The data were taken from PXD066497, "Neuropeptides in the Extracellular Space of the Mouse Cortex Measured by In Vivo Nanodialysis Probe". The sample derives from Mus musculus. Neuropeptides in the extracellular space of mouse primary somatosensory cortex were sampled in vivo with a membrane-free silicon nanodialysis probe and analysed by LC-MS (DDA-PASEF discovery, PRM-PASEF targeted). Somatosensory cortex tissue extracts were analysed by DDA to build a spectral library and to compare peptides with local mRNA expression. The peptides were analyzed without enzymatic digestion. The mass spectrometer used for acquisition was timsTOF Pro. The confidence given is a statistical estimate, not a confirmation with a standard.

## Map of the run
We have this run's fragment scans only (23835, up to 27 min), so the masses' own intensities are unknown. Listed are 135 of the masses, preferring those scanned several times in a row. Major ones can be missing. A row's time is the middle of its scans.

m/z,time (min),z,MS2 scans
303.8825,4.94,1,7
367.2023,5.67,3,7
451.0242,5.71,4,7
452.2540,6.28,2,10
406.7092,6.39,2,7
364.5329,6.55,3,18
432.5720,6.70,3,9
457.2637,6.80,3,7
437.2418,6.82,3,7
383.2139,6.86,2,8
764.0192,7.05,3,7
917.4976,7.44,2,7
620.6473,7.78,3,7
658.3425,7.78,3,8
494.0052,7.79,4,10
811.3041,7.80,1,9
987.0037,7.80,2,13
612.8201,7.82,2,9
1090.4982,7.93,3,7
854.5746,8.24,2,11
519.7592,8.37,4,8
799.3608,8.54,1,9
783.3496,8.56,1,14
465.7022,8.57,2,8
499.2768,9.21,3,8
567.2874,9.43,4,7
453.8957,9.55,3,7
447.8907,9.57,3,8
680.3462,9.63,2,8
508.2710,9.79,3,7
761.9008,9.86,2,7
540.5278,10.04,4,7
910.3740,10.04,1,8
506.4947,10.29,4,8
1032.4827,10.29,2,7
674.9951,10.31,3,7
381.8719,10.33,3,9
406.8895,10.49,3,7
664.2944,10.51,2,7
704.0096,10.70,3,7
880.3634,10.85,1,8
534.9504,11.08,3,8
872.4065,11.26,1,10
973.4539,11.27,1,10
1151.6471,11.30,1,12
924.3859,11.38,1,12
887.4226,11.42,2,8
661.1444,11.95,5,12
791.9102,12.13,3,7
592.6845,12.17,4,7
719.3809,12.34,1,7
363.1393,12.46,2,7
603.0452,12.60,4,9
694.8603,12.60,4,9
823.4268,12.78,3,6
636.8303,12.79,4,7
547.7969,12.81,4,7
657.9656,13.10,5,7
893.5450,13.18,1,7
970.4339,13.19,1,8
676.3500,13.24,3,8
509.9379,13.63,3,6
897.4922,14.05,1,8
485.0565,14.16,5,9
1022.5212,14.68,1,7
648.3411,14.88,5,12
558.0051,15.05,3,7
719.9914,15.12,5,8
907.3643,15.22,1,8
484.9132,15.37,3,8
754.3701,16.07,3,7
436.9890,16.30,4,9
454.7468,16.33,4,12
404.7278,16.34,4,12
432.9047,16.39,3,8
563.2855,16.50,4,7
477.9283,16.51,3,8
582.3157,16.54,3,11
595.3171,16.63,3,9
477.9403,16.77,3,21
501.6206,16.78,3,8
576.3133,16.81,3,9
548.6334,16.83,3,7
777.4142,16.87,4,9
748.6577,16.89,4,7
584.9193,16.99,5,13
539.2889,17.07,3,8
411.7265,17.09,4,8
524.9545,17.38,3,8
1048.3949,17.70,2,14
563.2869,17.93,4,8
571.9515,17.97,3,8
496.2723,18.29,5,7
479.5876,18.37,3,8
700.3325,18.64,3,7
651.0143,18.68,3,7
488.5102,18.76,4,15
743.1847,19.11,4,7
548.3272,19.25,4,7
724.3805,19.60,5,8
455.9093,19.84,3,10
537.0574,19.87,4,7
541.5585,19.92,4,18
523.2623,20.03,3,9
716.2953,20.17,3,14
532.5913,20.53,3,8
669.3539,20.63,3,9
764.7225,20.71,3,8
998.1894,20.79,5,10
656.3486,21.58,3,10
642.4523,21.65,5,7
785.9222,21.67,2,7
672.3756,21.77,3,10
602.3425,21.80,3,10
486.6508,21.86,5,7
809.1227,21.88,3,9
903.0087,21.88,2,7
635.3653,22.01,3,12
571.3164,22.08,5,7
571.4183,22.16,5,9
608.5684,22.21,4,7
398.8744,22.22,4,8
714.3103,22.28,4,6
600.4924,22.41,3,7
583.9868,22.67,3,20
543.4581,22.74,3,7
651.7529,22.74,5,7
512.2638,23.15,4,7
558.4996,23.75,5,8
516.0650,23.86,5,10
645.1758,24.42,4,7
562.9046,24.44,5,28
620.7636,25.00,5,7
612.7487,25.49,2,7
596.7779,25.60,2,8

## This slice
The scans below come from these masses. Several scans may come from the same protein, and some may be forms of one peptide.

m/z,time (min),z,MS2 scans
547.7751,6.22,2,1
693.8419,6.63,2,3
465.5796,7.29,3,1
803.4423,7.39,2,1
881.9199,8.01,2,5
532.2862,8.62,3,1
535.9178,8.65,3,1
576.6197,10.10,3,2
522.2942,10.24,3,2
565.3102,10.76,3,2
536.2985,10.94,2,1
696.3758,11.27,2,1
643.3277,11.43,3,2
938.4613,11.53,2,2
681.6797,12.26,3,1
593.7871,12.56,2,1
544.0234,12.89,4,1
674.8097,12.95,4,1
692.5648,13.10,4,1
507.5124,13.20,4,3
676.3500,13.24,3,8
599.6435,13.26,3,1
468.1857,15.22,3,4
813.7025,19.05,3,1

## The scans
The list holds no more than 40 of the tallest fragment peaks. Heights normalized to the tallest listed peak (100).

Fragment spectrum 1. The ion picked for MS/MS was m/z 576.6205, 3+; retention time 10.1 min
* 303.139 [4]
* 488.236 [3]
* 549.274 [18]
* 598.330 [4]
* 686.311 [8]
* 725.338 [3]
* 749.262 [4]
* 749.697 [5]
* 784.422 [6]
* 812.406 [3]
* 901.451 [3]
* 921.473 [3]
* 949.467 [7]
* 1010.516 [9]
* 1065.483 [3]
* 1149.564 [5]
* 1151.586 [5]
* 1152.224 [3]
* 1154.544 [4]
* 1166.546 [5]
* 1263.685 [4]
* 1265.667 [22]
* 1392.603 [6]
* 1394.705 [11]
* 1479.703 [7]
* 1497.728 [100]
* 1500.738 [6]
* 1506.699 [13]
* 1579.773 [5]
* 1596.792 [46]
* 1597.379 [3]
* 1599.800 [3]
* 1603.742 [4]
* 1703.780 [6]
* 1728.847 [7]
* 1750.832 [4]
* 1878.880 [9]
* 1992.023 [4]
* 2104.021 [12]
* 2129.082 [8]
Interpreted peaks:
549.27 → y4
1010.52 → y8
1265.67 → y10
1394.71 → y11
1497.73 → y12
1596.79 → y13
1149.56 → y9-17
1479.70 → y12-18
1579.77 → y13-17
Rank 1: MVCEVRPQVHPNYR (prob. 0.90)

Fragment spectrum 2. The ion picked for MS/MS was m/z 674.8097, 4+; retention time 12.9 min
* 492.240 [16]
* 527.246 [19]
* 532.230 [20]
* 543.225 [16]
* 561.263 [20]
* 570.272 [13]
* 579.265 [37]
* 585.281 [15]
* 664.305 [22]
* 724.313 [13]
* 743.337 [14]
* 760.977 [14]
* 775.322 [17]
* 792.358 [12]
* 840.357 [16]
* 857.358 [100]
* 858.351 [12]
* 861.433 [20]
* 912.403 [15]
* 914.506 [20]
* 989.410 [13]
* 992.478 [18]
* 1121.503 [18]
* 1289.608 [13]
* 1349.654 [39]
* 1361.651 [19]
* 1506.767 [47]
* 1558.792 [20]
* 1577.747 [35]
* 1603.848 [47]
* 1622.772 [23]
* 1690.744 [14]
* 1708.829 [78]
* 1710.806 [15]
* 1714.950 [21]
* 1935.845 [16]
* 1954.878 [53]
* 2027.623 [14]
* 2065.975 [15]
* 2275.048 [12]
Interpreted peaks:
527.25 → y4
664.31 → y5
792.36 → y6
992.48 → y8
1121.50 → y9
561.26 → y9^2
1506.77 → y13
1708.83 → y15
570.27 → y15^3
1954.88 → y17
492.24 → b4
857.36 → b7
775.32 → y6-17
840.36 → b7-17
Rank 1: KYEASYDMSDSGKLESLQHHEEL (prob. 0.90)

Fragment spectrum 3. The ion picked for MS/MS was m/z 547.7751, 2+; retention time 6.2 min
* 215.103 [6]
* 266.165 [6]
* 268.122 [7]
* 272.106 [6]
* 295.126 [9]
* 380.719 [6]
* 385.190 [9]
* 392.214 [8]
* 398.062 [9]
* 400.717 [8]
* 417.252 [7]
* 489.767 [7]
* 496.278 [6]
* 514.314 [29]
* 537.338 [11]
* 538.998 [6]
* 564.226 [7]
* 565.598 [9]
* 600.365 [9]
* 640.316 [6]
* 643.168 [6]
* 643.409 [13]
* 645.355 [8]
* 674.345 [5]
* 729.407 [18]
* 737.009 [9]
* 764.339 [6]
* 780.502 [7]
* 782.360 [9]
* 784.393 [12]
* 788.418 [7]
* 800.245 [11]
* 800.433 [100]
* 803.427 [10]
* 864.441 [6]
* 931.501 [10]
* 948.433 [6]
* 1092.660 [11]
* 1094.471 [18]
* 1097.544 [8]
Interpreted peaks:
417.25 → y3
514.31 → y4
729.41 → y6
800.43 → y7
400.72 → y7^2
948.43 → b8
392.21 → y7-17^2
Rank 1: YMASQPRNK (prob. 0.95)

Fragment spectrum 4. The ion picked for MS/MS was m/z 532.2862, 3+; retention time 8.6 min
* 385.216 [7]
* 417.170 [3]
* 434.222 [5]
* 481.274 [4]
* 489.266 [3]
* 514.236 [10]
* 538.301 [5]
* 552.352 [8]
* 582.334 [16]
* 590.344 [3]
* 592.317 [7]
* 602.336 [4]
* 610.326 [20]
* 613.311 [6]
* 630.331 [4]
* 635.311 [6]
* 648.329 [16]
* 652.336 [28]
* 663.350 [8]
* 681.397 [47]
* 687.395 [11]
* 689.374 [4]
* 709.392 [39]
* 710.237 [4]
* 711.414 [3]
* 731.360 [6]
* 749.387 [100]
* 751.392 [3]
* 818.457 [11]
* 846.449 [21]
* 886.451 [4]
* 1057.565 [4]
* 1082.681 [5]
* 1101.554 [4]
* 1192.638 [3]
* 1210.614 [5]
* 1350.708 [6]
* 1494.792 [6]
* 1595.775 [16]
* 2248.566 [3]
Interpreted peaks:
538.30 → y4
652.34 → y5
749.39 → y6
886.45 → y7
1210.61 → y10
489.27 → y12^3
385.22 → b3
610.33 → b5
709.39 → b6
846.45 → b7
635.31 → y5-17
592.32 → b5-18
582.33 → a5
681.40 → a6
818.46 → a7
630.33 → internal-PNYRV
Rank 1: EVRPQVHPNYRVT (prob. 0.99)

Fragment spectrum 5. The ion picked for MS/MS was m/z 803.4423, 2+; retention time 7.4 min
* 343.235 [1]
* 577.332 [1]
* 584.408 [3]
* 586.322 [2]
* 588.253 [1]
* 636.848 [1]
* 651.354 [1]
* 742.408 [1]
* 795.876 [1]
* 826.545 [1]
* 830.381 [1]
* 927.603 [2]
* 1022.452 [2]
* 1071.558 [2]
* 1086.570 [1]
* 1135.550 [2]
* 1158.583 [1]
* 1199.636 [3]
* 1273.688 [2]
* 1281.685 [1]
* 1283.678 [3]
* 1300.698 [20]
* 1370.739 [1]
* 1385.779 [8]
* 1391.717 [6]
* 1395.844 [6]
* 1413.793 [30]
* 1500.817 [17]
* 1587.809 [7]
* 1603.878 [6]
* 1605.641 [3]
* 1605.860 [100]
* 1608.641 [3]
Interpreted peaks:
1022.45 → y9
1135.55 → y10
1391.72 → y12
343.24 → b3
584.41 → b5
826.55 → b7
927.60 → b8
586.32 → b10^2
1300.70 → b11
1413.79 → b12
1500.82 → b13
577.33 → b10-18^2
1283.68 → b11-17
742.41 → b13-17^2
1605.86 → precursor
Rank 1: TLKKLNKTDEEISS (prob. 0.99)

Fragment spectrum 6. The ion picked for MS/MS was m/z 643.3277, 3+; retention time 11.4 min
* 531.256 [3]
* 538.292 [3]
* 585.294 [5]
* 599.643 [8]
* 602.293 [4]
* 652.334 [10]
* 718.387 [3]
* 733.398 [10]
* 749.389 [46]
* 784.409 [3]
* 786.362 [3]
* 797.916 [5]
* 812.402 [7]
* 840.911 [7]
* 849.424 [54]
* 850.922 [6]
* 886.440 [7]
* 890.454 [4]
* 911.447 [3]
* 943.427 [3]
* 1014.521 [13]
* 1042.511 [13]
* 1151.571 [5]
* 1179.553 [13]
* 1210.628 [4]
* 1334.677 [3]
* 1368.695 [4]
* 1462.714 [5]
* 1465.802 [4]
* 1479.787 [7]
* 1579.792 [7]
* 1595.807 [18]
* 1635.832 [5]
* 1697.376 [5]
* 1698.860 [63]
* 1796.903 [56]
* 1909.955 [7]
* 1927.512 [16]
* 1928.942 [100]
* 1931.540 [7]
Against scan 1, the neutral mass is about 200.12 Da heavier. Moved by the same mass: scan 1's y4 to 749.39 (y6 here), y8 to 1210.63 (y10 here), y10 to 1465.80 (y12 here), y13 to 1796.90 (y15 here).
Interpreted peaks:
538.29 → y4
652.33 → y5
749.39 → y6
886.44 → y7
1210.63 → y10
1465.80 → y12
733.40 → y12^2
797.92 → y13^2
849.42 → y14^2
1796.90 → y15
599.64 → y15^3
943.43 → b8
1042.51 → b9
1179.55 → b10
840.91 → y14-17^2
890.45 → y15-17^2
1151.57 → a10
Rank 1: MVCEVRPQVHPNYRVT (prob. 0.99)

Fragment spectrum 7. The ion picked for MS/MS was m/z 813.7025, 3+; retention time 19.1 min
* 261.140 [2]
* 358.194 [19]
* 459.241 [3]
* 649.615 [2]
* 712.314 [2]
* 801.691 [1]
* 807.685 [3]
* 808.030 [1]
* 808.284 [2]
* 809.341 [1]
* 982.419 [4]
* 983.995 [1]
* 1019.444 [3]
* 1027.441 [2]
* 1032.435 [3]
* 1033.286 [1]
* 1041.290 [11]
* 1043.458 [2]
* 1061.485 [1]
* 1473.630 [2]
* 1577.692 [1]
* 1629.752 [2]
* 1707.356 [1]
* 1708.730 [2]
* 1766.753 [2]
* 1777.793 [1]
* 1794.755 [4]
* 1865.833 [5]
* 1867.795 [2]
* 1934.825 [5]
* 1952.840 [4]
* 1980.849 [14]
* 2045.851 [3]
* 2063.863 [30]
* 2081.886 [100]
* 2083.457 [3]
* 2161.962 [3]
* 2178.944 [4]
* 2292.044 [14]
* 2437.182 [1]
Interpreted peaks:
261.14 → y2
358.19 → y3
459.24 → y4
1061.49 → b9
1473.63 → b13
1794.76 → b16
1980.85 → b17
2081.89 → b18
2178.94 → b19
2292.04 → b20
1043.46 → b9-18
982.42 → b17-17^2
2063.86 → b18-18
1032.44 → b18-18^2
1952.84 → a17
807.69 → precursor-18^3
808.03 → precursor-17^3
Rank 1: DTPMNRKSMPEADFSSWTPLE (prob. 0.90)

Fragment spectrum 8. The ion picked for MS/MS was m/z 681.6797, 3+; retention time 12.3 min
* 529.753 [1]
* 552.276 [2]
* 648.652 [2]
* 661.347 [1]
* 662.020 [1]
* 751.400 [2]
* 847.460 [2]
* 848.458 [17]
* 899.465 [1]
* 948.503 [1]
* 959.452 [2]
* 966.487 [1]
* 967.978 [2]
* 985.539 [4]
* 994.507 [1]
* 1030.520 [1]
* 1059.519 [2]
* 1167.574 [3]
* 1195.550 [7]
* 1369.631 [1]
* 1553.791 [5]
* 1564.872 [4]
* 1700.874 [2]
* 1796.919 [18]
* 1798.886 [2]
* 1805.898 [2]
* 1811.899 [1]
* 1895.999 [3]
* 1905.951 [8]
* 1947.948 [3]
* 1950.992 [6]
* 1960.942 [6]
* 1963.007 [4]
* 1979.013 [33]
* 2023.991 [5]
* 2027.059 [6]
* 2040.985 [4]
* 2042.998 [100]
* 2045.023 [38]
Interpreted peaks:
751.40 → y6
848.46 → y7
985.54 → y8
1564.87 → y13
847.46 → y14^2
1796.92 → y15
1896.00 → y16
948.50 → y16^2
959.45 → b8
529.75 → b9^2
1195.55 → b10
994.51 → b9-64
1167.57 → a10
Rank 1: M[Oxidation]VCEVRPQVHPNYRVTV (prob. 0.99)

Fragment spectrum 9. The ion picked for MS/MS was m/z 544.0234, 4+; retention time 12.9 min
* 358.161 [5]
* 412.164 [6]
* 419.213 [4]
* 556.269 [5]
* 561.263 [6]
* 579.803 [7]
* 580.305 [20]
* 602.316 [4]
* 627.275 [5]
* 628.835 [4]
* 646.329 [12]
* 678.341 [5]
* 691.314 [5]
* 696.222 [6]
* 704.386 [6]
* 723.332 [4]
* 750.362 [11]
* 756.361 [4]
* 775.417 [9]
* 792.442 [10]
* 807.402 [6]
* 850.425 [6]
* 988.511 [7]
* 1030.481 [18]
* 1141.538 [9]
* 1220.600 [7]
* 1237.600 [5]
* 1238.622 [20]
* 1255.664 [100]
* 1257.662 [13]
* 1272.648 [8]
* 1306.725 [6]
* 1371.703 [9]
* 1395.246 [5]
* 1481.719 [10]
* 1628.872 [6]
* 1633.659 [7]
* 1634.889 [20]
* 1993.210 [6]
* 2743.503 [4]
Interpreted peaks:
1030.48 → y18^2
579.80 → b10^2
1255.66 → b11
750.36 → b13^2
691.31 → b6-17
1238.62 → b11-17
1481.72 → b13-18
627.28 → internal-PEDRE
Rank 1: ISGMRYHLLSPEDREELAG (prob. 0.60) or another sequence or form (prob. 0.40)

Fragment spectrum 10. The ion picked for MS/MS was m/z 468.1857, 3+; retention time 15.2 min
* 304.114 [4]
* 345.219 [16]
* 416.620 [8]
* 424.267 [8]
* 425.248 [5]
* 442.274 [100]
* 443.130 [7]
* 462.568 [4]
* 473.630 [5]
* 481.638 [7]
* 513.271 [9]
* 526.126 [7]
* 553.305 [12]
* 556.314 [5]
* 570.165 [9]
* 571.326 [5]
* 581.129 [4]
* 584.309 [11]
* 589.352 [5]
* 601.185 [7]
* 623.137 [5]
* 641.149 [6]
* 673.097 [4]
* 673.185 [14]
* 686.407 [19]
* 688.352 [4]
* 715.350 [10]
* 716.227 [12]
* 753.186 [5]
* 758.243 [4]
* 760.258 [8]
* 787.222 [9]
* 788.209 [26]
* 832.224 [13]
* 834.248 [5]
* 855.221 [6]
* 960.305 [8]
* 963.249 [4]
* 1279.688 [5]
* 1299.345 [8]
Interpreted peaks:
787.22 → y7
442.27 → b5
Rank 1: LAGLSSSCCEWGCS (prob. 0.45) or another sequence or form (prob. 0.55)

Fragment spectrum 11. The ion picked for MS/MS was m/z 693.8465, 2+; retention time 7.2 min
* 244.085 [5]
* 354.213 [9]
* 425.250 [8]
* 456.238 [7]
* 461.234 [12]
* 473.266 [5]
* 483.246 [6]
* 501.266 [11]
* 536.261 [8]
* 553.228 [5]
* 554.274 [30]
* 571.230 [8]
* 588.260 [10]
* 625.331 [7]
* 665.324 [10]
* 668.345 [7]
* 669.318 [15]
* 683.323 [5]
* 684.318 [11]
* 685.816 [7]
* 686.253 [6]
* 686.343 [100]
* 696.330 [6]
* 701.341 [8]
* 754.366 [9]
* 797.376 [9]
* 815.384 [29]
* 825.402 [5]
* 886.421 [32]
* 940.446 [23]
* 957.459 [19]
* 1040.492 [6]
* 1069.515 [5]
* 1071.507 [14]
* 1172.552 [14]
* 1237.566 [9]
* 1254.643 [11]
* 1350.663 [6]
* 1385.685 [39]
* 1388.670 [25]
Interpreted peaks:
461.23 → y4
686.34 → y6
815.38 → y7
886.42 → y8
957.46 → y9
1071.51 → y10
536.26 → y10^2
1172.55 → y11
501.27 → b5
701.34 → b7
1254.64 → b12
668.35 → y6-18
669.32 → y6-17
797.38 → y7-18
940.45 → y9-17
683.32 → b7-18
684.32 → b7-17
354.21 → internal-PQK
425.25 → internal-PQKA
Rank 1: ITTNAAEPQKAEN (prob. 0.99)

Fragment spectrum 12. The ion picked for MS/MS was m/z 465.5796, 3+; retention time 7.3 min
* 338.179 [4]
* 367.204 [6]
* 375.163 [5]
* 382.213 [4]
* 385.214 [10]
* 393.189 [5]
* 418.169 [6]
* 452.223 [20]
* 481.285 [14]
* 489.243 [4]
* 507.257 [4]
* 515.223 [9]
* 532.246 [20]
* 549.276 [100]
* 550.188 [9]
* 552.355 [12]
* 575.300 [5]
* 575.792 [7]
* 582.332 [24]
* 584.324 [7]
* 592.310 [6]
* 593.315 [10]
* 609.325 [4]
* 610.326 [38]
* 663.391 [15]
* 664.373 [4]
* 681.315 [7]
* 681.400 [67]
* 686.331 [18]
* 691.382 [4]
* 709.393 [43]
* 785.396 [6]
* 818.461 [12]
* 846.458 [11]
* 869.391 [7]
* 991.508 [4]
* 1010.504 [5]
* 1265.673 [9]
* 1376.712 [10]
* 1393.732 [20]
Relative to scan 4, this peptide measures about 200.12 Da lighter. The peaks in common include scan 4's b3, b5, b6 and b7. Shifted by that mass: scan 4's y4 to 338.18 (y2 here), y5 to 452.22 (y3 here), y6 to 549.28 (y4 here), y7 to 686.33 (y5 here), y10 to 1010.50 (y8 here).
Interpreted peaks:
338.18 → y2
452.22 → y3
549.28 → y4
686.33 → y5
785.40 → y6
1010.50 → y8
1265.67 → y10
385.21 → b3
610.33 → b5
709.39 → b6
846.46 → b7
532.25 → y4-17
575.30 → y9-17^2
367.20 → b3-18
592.31 → b5-18
691.38 → b6-18
582.33 → a5
681.40 → a6
818.46 → a7
375.16 → internal-PNY
481.29 → internal-VRPQ
Rank 1: EVRPQVHPNYR (prob. 0.99)

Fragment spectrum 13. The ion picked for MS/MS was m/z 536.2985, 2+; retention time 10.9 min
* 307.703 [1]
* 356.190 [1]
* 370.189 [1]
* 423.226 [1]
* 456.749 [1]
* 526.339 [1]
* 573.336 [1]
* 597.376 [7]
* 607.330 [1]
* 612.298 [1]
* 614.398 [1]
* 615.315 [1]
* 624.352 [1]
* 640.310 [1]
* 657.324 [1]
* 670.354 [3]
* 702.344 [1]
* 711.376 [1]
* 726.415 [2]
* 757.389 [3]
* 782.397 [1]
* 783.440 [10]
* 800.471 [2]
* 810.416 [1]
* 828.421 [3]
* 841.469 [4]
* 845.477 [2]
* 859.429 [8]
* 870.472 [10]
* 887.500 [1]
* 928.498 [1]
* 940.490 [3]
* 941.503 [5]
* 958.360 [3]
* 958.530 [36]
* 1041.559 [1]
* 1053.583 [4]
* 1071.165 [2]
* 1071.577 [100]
Interpreted peaks:
614.40 → y5
307.70 → y5^2
800.47 → y7
887.50 → y8
958.53 → y9
940.49 → b9
526.34 → y4-17
597.38 → y5-17
726.42 → y6-17
783.44 → y7-17
870.47 → y8-17
941.50 → y9-17
1071.58 → precursor
Rank 1: [Acetyl]-AASGEARRVL (prob. 0.99)

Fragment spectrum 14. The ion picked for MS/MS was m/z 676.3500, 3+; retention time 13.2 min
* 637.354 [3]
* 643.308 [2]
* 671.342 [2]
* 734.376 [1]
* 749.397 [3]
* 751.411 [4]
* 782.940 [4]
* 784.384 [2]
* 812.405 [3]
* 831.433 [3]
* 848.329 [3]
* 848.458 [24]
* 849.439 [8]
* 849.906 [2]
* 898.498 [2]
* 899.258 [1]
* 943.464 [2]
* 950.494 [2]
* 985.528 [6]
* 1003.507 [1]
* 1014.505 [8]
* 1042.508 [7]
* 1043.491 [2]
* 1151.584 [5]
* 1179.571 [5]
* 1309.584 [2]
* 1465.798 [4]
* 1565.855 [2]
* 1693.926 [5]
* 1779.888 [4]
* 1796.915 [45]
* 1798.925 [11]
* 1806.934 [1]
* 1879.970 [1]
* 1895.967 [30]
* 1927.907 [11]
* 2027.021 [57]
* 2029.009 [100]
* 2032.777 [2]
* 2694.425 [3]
Compared with scan 8, the neutral mass is about 15.99 Da lighter. The peaks in common include that scan's y6, y7, y8, y15 and y16. Shifted by that mass: that scan's b8 to 943.46, b10 to 1179.57.
Interpreted peaks:
751.41 → y6
848.46 → y7
985.53 → y8
1465.80 → y12
782.94 → y13^2
1693.93 → y14
1796.92 → y15
1895.97 → y16
943.46 → b8
1042.51 → b9
1179.57 → b10
734.38 → y6-17
831.43 → y7-17
1779.89 → y15-17
1151.58 → a10
2027.02 → precursor
Rank 1: MVCEVRPQVHPNYRVTV (prob. 0.99)

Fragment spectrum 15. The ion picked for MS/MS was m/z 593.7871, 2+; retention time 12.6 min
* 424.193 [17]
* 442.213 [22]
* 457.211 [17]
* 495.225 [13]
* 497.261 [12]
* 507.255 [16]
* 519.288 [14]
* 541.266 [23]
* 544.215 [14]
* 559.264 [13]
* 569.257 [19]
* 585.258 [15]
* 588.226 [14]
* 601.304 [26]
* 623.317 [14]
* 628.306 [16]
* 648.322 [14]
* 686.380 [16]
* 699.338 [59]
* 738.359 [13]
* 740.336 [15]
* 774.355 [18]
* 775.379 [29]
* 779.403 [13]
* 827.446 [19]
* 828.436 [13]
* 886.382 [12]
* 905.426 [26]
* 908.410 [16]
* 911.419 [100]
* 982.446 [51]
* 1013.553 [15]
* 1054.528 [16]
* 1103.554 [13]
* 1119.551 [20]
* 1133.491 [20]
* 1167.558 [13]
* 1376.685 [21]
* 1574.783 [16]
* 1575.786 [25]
Interpreted peaks:
541.27 → y6
628.31 → y7
699.34 → y8
827.45 → y9
507.26 → y10^2
559.26 → b4
774.36 → b7
911.42 → b8
982.45 → b9
Rank 1: [Acetyl]-MWKASAGHAVS (prob. 0.99)

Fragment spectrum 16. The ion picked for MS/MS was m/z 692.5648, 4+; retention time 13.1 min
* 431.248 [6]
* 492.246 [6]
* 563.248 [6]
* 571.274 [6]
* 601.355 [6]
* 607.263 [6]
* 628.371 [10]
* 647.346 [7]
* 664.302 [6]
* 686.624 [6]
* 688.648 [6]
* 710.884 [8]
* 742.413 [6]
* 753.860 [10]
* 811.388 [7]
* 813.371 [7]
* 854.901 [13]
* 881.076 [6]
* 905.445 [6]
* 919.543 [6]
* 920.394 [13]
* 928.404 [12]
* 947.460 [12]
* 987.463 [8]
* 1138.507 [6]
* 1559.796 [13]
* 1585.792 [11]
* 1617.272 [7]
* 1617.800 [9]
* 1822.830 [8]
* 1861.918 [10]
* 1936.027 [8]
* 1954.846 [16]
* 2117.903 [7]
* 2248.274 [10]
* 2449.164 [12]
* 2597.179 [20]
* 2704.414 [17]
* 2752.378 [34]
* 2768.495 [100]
Interpreted peaks:
664.30 → y5
905.45 → y7
811.39 → y14^2
854.90 → y15^2
1954.85 → y17
2117.90 → y18
1138.51 → y20^2
492.25 → b4
813.37 → b7
928.40 → b8
1822.83 → y16-17
Rank 1: AKYEASYDMSDSGKLESLQHHEEL (prob. 0.90)

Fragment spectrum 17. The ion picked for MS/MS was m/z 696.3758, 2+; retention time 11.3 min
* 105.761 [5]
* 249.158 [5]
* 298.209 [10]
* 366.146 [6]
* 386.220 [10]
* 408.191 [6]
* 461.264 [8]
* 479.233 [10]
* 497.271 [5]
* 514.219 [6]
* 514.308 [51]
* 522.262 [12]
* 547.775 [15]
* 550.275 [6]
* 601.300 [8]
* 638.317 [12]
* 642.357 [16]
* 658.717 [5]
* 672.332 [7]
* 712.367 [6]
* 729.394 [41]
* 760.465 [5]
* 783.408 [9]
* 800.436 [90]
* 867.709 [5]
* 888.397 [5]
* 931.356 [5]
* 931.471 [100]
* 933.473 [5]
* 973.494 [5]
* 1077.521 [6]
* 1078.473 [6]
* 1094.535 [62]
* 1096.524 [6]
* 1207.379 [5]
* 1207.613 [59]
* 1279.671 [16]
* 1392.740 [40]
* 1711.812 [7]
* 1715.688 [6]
Against scan 3, this peptide measures about 297.20 Da heavier. Shared peaks include that scan's y4, y6 and y7.
Interpreted peaks:
514.31 → y4
642.36 → y5
729.39 → y6
800.44 → y7
931.47 → y8
1094.54 → y9
547.78 → y9^2
1207.61 → y10
298.21 → b3
461.26 → b4
497.27 → y4-17
712.37 → y6-17
783.41 → y7-17
1077.52 → y9-17
366.15 → internal-YMA
408.19 → internal-LYM
Rank 1: IALYMASQPRNK (prob. 0.99)

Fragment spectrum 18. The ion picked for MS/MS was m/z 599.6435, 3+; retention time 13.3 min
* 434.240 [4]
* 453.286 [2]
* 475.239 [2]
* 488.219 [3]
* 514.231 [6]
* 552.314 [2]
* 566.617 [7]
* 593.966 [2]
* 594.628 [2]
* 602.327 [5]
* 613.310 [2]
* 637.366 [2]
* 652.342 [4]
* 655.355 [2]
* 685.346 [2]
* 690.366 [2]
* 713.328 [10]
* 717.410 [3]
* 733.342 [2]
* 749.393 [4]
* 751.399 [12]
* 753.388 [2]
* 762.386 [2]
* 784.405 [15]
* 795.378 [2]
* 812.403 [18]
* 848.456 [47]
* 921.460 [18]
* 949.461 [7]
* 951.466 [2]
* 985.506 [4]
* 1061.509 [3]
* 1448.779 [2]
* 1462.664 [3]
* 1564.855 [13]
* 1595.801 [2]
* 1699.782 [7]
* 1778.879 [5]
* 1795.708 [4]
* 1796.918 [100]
Relative to scan 14, the neutral mass is about 230.12 Da lighter. Shared peaks include that scan's y6, y7 and y8. Moved by the same mass: scan 14's b8 to 713.33 (b6 here), b9 to 812.40 (b7 here), b10 to 949.46 (b8 here).
Interpreted peaks:
637.37 → y5
751.40 → y6
848.46 → y7
985.51 → y8
655.36 → y11^2
1564.86 → y13
488.22 → b4
713.33 → b6
812.40 → b7
949.46 → b8
475.24 → b8^2
1448.78 → y12-17
795.38 → b7-17
1462.66 → b12-17
784.41 → a7
921.46 → a8
593.97 → precursor-17^3
1796.92 → precursor
Rank 1: CEVRPQVHPNYRVTV (prob. 0.99)

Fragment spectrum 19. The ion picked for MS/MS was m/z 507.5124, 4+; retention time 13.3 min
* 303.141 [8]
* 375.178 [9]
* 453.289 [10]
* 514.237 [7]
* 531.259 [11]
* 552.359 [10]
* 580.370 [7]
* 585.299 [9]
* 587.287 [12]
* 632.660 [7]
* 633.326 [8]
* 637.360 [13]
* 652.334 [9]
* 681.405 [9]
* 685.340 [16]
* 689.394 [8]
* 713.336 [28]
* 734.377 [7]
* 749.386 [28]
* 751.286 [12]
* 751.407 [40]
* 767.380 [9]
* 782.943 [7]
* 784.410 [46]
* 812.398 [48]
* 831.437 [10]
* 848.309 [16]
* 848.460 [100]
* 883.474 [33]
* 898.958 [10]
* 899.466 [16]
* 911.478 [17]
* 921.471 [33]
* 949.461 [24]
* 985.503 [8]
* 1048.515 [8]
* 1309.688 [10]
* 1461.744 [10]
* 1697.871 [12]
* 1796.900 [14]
Same neutral mass as scan 14, at another charge and at about the same time. Shared peaks include scan 14's y6, y7, y13^2 and y15.
Interpreted peaks:
637.36 → y5
751.41 → y6
848.46 → y7
985.50 → y8
1309.69 → y11
782.94 → y13^2
1796.90 → y15
898.96 → y15^2
632.66 → y16^3
734.38 → y6-17
831.44 → y7-17
531.26 → internal-PNYR
899.47 → y15^2+i
Rank 1: MVCEVRPQVHPNYRVTV (prob. 0.99)

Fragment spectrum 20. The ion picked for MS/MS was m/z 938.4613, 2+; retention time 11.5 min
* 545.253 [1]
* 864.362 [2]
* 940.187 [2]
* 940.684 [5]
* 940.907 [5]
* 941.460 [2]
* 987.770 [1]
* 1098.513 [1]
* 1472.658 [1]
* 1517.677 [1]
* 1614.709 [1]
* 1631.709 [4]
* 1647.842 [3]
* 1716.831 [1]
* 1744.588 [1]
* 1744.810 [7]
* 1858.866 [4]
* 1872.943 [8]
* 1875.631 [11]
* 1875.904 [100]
Interpreted peaks:
1647.84 → y18
1098.51 → b12
1517.68 → b17
1631.71 → b18
1744.81 → b19
1614.71 → b18-17
1875.90 → precursor
Rank 1: [Acetyl]-ADRKANGGGASASSSGTNLL (prob. 0.90)

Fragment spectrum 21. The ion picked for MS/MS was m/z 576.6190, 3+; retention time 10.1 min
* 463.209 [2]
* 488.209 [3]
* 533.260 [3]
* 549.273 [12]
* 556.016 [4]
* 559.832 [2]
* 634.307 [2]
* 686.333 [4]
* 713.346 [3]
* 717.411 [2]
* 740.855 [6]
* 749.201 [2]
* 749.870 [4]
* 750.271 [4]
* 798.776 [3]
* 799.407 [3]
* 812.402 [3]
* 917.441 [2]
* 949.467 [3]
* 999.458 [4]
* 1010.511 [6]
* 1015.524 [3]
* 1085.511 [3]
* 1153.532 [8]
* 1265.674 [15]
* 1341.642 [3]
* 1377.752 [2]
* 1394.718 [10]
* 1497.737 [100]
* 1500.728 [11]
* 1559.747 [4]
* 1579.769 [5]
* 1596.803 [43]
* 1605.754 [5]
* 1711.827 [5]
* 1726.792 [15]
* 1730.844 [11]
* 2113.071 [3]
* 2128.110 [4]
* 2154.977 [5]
The same precursor as scan 1 and at about the same time. Shared peaks include that scan's y4, y8, y10, y11, y12 and y13.
Interpreted peaks:
549.27 → y4
686.33 → y5
1010.51 → y8
1265.67 → y10
1394.72 → y11
1497.74 → y12
1596.80 → y13
740.86 → y12-17^2
1579.77 → y13-17
Rank 1: MVCEVRPQVHPNYR (prob. 0.99)

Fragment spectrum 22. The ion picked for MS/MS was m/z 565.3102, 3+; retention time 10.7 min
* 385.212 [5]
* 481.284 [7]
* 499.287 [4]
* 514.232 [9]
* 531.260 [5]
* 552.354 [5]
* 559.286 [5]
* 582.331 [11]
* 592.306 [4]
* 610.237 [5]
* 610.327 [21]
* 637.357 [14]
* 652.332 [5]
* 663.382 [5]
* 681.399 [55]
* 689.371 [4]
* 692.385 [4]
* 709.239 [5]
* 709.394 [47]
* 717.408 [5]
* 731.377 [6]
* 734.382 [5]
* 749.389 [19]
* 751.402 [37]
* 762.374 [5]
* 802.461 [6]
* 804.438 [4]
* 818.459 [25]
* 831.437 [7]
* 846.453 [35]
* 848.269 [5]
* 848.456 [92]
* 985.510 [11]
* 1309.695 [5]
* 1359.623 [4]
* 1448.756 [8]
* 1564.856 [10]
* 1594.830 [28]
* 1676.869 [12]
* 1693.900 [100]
Against scan 4, this peptide measures about 99.07 Da heavier. Shared peaks include that scan's b3, b5, b6 and b7. Shifted by that mass: scan 4's y5 to 751.40 (y6 here), y6 to 848.46 (y7 here), y7 to 985.51 (y8 here), y10 to 1309.70 (y11 here).
Interpreted peaks:
637.36 → y5
751.40 → y6
848.46 → y7
985.51 → y8
1309.70 → y11
1564.86 → y13
385.21 → b3
610.33 → b5
709.39 → b6
846.45 → b7
734.38 → y6-17
831.44 → y7-17
1448.76 → y12-17
592.31 → b5-18
582.33 → a5
681.40 → a6
818.46 → a7
1693.90 → precursor
481.28 → internal-VRPQ
531.26 → internal-PNYR
731.38 → internal-PNYRVT
Rank 1: EVRPQVHPNYRVTV (prob. 0.99)

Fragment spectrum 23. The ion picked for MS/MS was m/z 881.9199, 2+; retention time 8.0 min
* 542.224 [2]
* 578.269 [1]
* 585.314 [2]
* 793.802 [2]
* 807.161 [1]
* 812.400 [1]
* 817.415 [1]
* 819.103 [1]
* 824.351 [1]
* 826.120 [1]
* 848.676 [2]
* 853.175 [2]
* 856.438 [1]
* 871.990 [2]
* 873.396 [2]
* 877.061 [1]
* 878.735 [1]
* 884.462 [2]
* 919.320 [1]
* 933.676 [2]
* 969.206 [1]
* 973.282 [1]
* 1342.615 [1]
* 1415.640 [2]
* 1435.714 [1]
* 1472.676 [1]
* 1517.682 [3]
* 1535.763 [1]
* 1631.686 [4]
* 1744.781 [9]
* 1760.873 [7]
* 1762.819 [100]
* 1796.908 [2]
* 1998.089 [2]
Interpreted peaks:
578.27 → y6
812.40 → b8
1517.68 → b17
1342.62 → b15-17
873.40 → precursor-17^2
Rank 1: [Acetyl]-ADRKANGGGASASSSGTNL (prob. 0.60) or another sequence or form (prob. 0.40)

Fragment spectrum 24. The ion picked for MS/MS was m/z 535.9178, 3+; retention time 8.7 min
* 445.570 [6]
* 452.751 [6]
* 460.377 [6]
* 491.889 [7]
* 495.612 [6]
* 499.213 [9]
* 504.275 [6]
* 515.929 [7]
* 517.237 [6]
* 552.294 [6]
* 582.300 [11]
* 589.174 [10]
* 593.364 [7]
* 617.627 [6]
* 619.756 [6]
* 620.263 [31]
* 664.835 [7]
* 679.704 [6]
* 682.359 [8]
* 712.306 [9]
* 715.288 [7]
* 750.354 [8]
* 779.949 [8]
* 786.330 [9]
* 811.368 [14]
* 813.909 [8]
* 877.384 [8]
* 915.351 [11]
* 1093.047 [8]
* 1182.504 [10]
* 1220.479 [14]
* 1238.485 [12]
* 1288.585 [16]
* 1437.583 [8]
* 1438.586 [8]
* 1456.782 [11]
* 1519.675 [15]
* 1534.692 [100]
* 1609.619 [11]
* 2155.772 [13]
Interpreted peaks:
499.21 → y4
715.29 → y6
786.33 → y7
915.35 → y8
619.76 → y11^2
1534.69 → y14
Rank 1: APAKPPEEASEHDDL (prob. 0.90)

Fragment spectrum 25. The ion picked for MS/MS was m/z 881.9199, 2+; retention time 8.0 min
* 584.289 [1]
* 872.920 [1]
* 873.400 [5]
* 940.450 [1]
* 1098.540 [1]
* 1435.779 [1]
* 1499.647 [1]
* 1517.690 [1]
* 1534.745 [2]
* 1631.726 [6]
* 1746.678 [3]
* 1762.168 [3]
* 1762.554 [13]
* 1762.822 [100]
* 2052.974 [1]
Against scan 20, this peptide measures about 113.08 Da lighter. Recurring here: scan 20's b17 and b18. Moved by the same mass: scan 20's y18 to 1534.75 (y17 here).
Interpreted peaks:
1534.75 → y17
940.45 → b10
1098.54 → b12
1517.69 → b17
1631.73 → b18
1499.65 → b17-18
872.92 → precursor-18^2
873.40 → precursor-17^2
1762.82 → precursor
Rank 1: [Acetyl]-ADRKANGGGASASSSGTNL (prob. 0.90)

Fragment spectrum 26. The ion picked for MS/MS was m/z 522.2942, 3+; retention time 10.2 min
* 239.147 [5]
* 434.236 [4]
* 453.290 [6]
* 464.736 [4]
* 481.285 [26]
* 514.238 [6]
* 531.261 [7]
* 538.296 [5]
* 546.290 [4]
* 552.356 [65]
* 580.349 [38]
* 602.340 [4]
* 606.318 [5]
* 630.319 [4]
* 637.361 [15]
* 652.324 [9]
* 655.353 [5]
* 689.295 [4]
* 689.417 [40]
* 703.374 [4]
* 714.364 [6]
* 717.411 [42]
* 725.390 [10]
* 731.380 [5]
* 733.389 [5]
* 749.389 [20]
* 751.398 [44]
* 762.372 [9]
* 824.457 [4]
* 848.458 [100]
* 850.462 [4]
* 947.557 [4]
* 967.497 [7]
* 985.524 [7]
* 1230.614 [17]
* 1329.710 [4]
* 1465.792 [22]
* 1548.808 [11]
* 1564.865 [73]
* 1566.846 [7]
Compared with scan 22, the neutral mass is about 129.05 Da lighter. Recurring here: that scan's y5, y6, y7 and y8. Shifted by that mass: that scan's b5 to 481.29 (b4 here), b6 to 580.35 (b5 here), b7 to 717.41 (b6 here).
Interpreted peaks:
637.36 → y5
751.40 → y6
848.46 → y7
985.52 → y8
655.35 → y11^2
1465.79 → y12
481.29 → b4
580.35 → b5
717.41 → b6
546.29 → b9^2
733.39 → y6-18
967.50 → y8-18
239.15 → b2-17
1329.71 → b11-17
453.29 → a4
552.36 → a5
689.42 → a6
1564.87 → precursor
531.26 → internal-PNYR
731.38 → internal-PNYRVT
Rank 1: VRPQVHPNYRVTV (prob. 0.99)

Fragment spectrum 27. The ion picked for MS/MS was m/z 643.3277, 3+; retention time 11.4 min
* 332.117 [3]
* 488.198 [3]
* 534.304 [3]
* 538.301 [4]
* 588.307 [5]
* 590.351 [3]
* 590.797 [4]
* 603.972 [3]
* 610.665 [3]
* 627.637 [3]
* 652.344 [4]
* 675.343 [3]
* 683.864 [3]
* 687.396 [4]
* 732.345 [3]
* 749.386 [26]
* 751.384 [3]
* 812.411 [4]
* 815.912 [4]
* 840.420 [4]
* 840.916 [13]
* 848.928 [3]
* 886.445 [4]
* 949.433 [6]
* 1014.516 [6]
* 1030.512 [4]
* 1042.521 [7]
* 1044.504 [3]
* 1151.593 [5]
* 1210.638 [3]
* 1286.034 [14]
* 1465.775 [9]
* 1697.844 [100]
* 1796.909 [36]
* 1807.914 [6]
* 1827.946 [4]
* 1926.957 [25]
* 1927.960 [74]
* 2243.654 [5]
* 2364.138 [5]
The same precursor as scan 6 and at about the same time. Shared peaks include scan 6's b9, y4, y5, y6, y7, y10, y12 and y15.
Interpreted peaks:
538.30 → y4
652.34 → y5
749.39 → y6
886.45 → y7
1210.64 → y10
683.86 → y11^2
1465.78 → y12
1697.84 → y14
1796.91 → y15
1042.52 → b9
675.34 → y11-17^2
840.42 → y14-18^2
840.92 → y14-17^2
1014.52 → a9
1927.96 → precursor
Rank 1: MVCEVRPQVHPNYRVT (prob. 0.99)

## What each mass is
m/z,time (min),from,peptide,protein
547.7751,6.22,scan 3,YMASQPRNK,Cox7a2l
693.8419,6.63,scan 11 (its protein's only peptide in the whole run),ITTNAAEPQKAEN,Fxyd6 (rests on one peptide)
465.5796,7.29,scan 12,EVRPQVHPNYR,Atp6v1g2
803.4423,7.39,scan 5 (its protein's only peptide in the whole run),TLKKLNKTDEEISS,Stxbp1 (rests on one peptide)
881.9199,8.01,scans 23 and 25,[Acetyl]-ADRKANGGGASASSSGTNL,Sec23ip
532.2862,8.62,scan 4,EVRPQVHPNYRVT,Atp6v1g2
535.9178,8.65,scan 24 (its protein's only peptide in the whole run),APAKPPEEASEHDDL,Selenom (rests on one peptide)
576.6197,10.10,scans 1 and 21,MVCEVRPQVHPNYR,Atp6v1g2
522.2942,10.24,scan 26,VRPQVHPNYRVTV,Atp6v1g2
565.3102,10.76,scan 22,EVRPQVHPNYRVTV,Atp6v1g2
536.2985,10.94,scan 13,[Acetyl]-AASGEARRVL,Qdpr
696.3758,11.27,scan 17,IALYMASQPRNK,Cox7a2l
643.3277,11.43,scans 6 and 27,MVCEVRPQVHPNYRVT,Atp6v1g2
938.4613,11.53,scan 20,[Acetyl]-ADRKANGGGASASSSGTNLL,Sec23ip
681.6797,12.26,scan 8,M[Oxidation]VCEVRPQVHPNYRVTV,Atp6v1g2
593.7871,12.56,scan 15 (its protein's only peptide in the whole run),[Acetyl]-MWKASAGHAVS,Cttn (rests on one peptide)
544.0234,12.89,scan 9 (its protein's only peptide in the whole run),ISGMRYHLLSPEDREELAG (uncertain),"Klhl7, if the peptide is right (rests on one peptide)"
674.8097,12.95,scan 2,KYEASYDMSDSGKLESLQHHEEL,Pfkp
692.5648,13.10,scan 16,AKYEASYDMSDSGKLESLQHHEEL,Pfkp
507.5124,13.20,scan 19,MVCEVRPQVHPNYRVTV,Atp6v1g2
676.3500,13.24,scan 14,MVCEVRPQVHPNYRVTV,Atp6v1g2
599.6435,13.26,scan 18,CEVRPQVHPNYRVTV,Atp6v1g2
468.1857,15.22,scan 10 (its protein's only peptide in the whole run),LAGLSSSCCEWGCS (only a guess),"Rln3, if the peptide is right (rests on one peptide)"
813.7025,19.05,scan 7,DTPMNRKSMPEADFSSWTPLE,Qdpr

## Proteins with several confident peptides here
- Scans 1, 4, 6, 8, 12, 14, 18, 19, 21, 22, 26 and 27: 8 peptides of V-type proton ATPase subunit G 2 (Atp6v1g2, Q9WTT4). These scans cover residues 102-118 of its 118 residues.
- Scans 2 and 16: 2 peptides of ATP-dependent 6-phosphofructokinase, platelet type (Pfkp, Q9WUA3). These scans cover residues 761-784 of its 784 residues.
- Scans 3 and 17: 2 peptides of Cytochrome c oxidase subunit 7A2-like, mitochondrial (Cox7a2l, Q61387). These scans cover residues 100-111 of its 111 residues.
- Scans 7 and 13: 2 peptides of Dihydropteridine reductase (Qdpr, Q8BVI4). These scans cover residues 2-11 and 183-203 of its 241 residues.
- Scans 20 and 25: 2 peptides of SEC23-interacting protein (Sec23ip, Q6NZC7). These scans cover residues 2-21 of its 998 residues. Scan 23 may belong here too.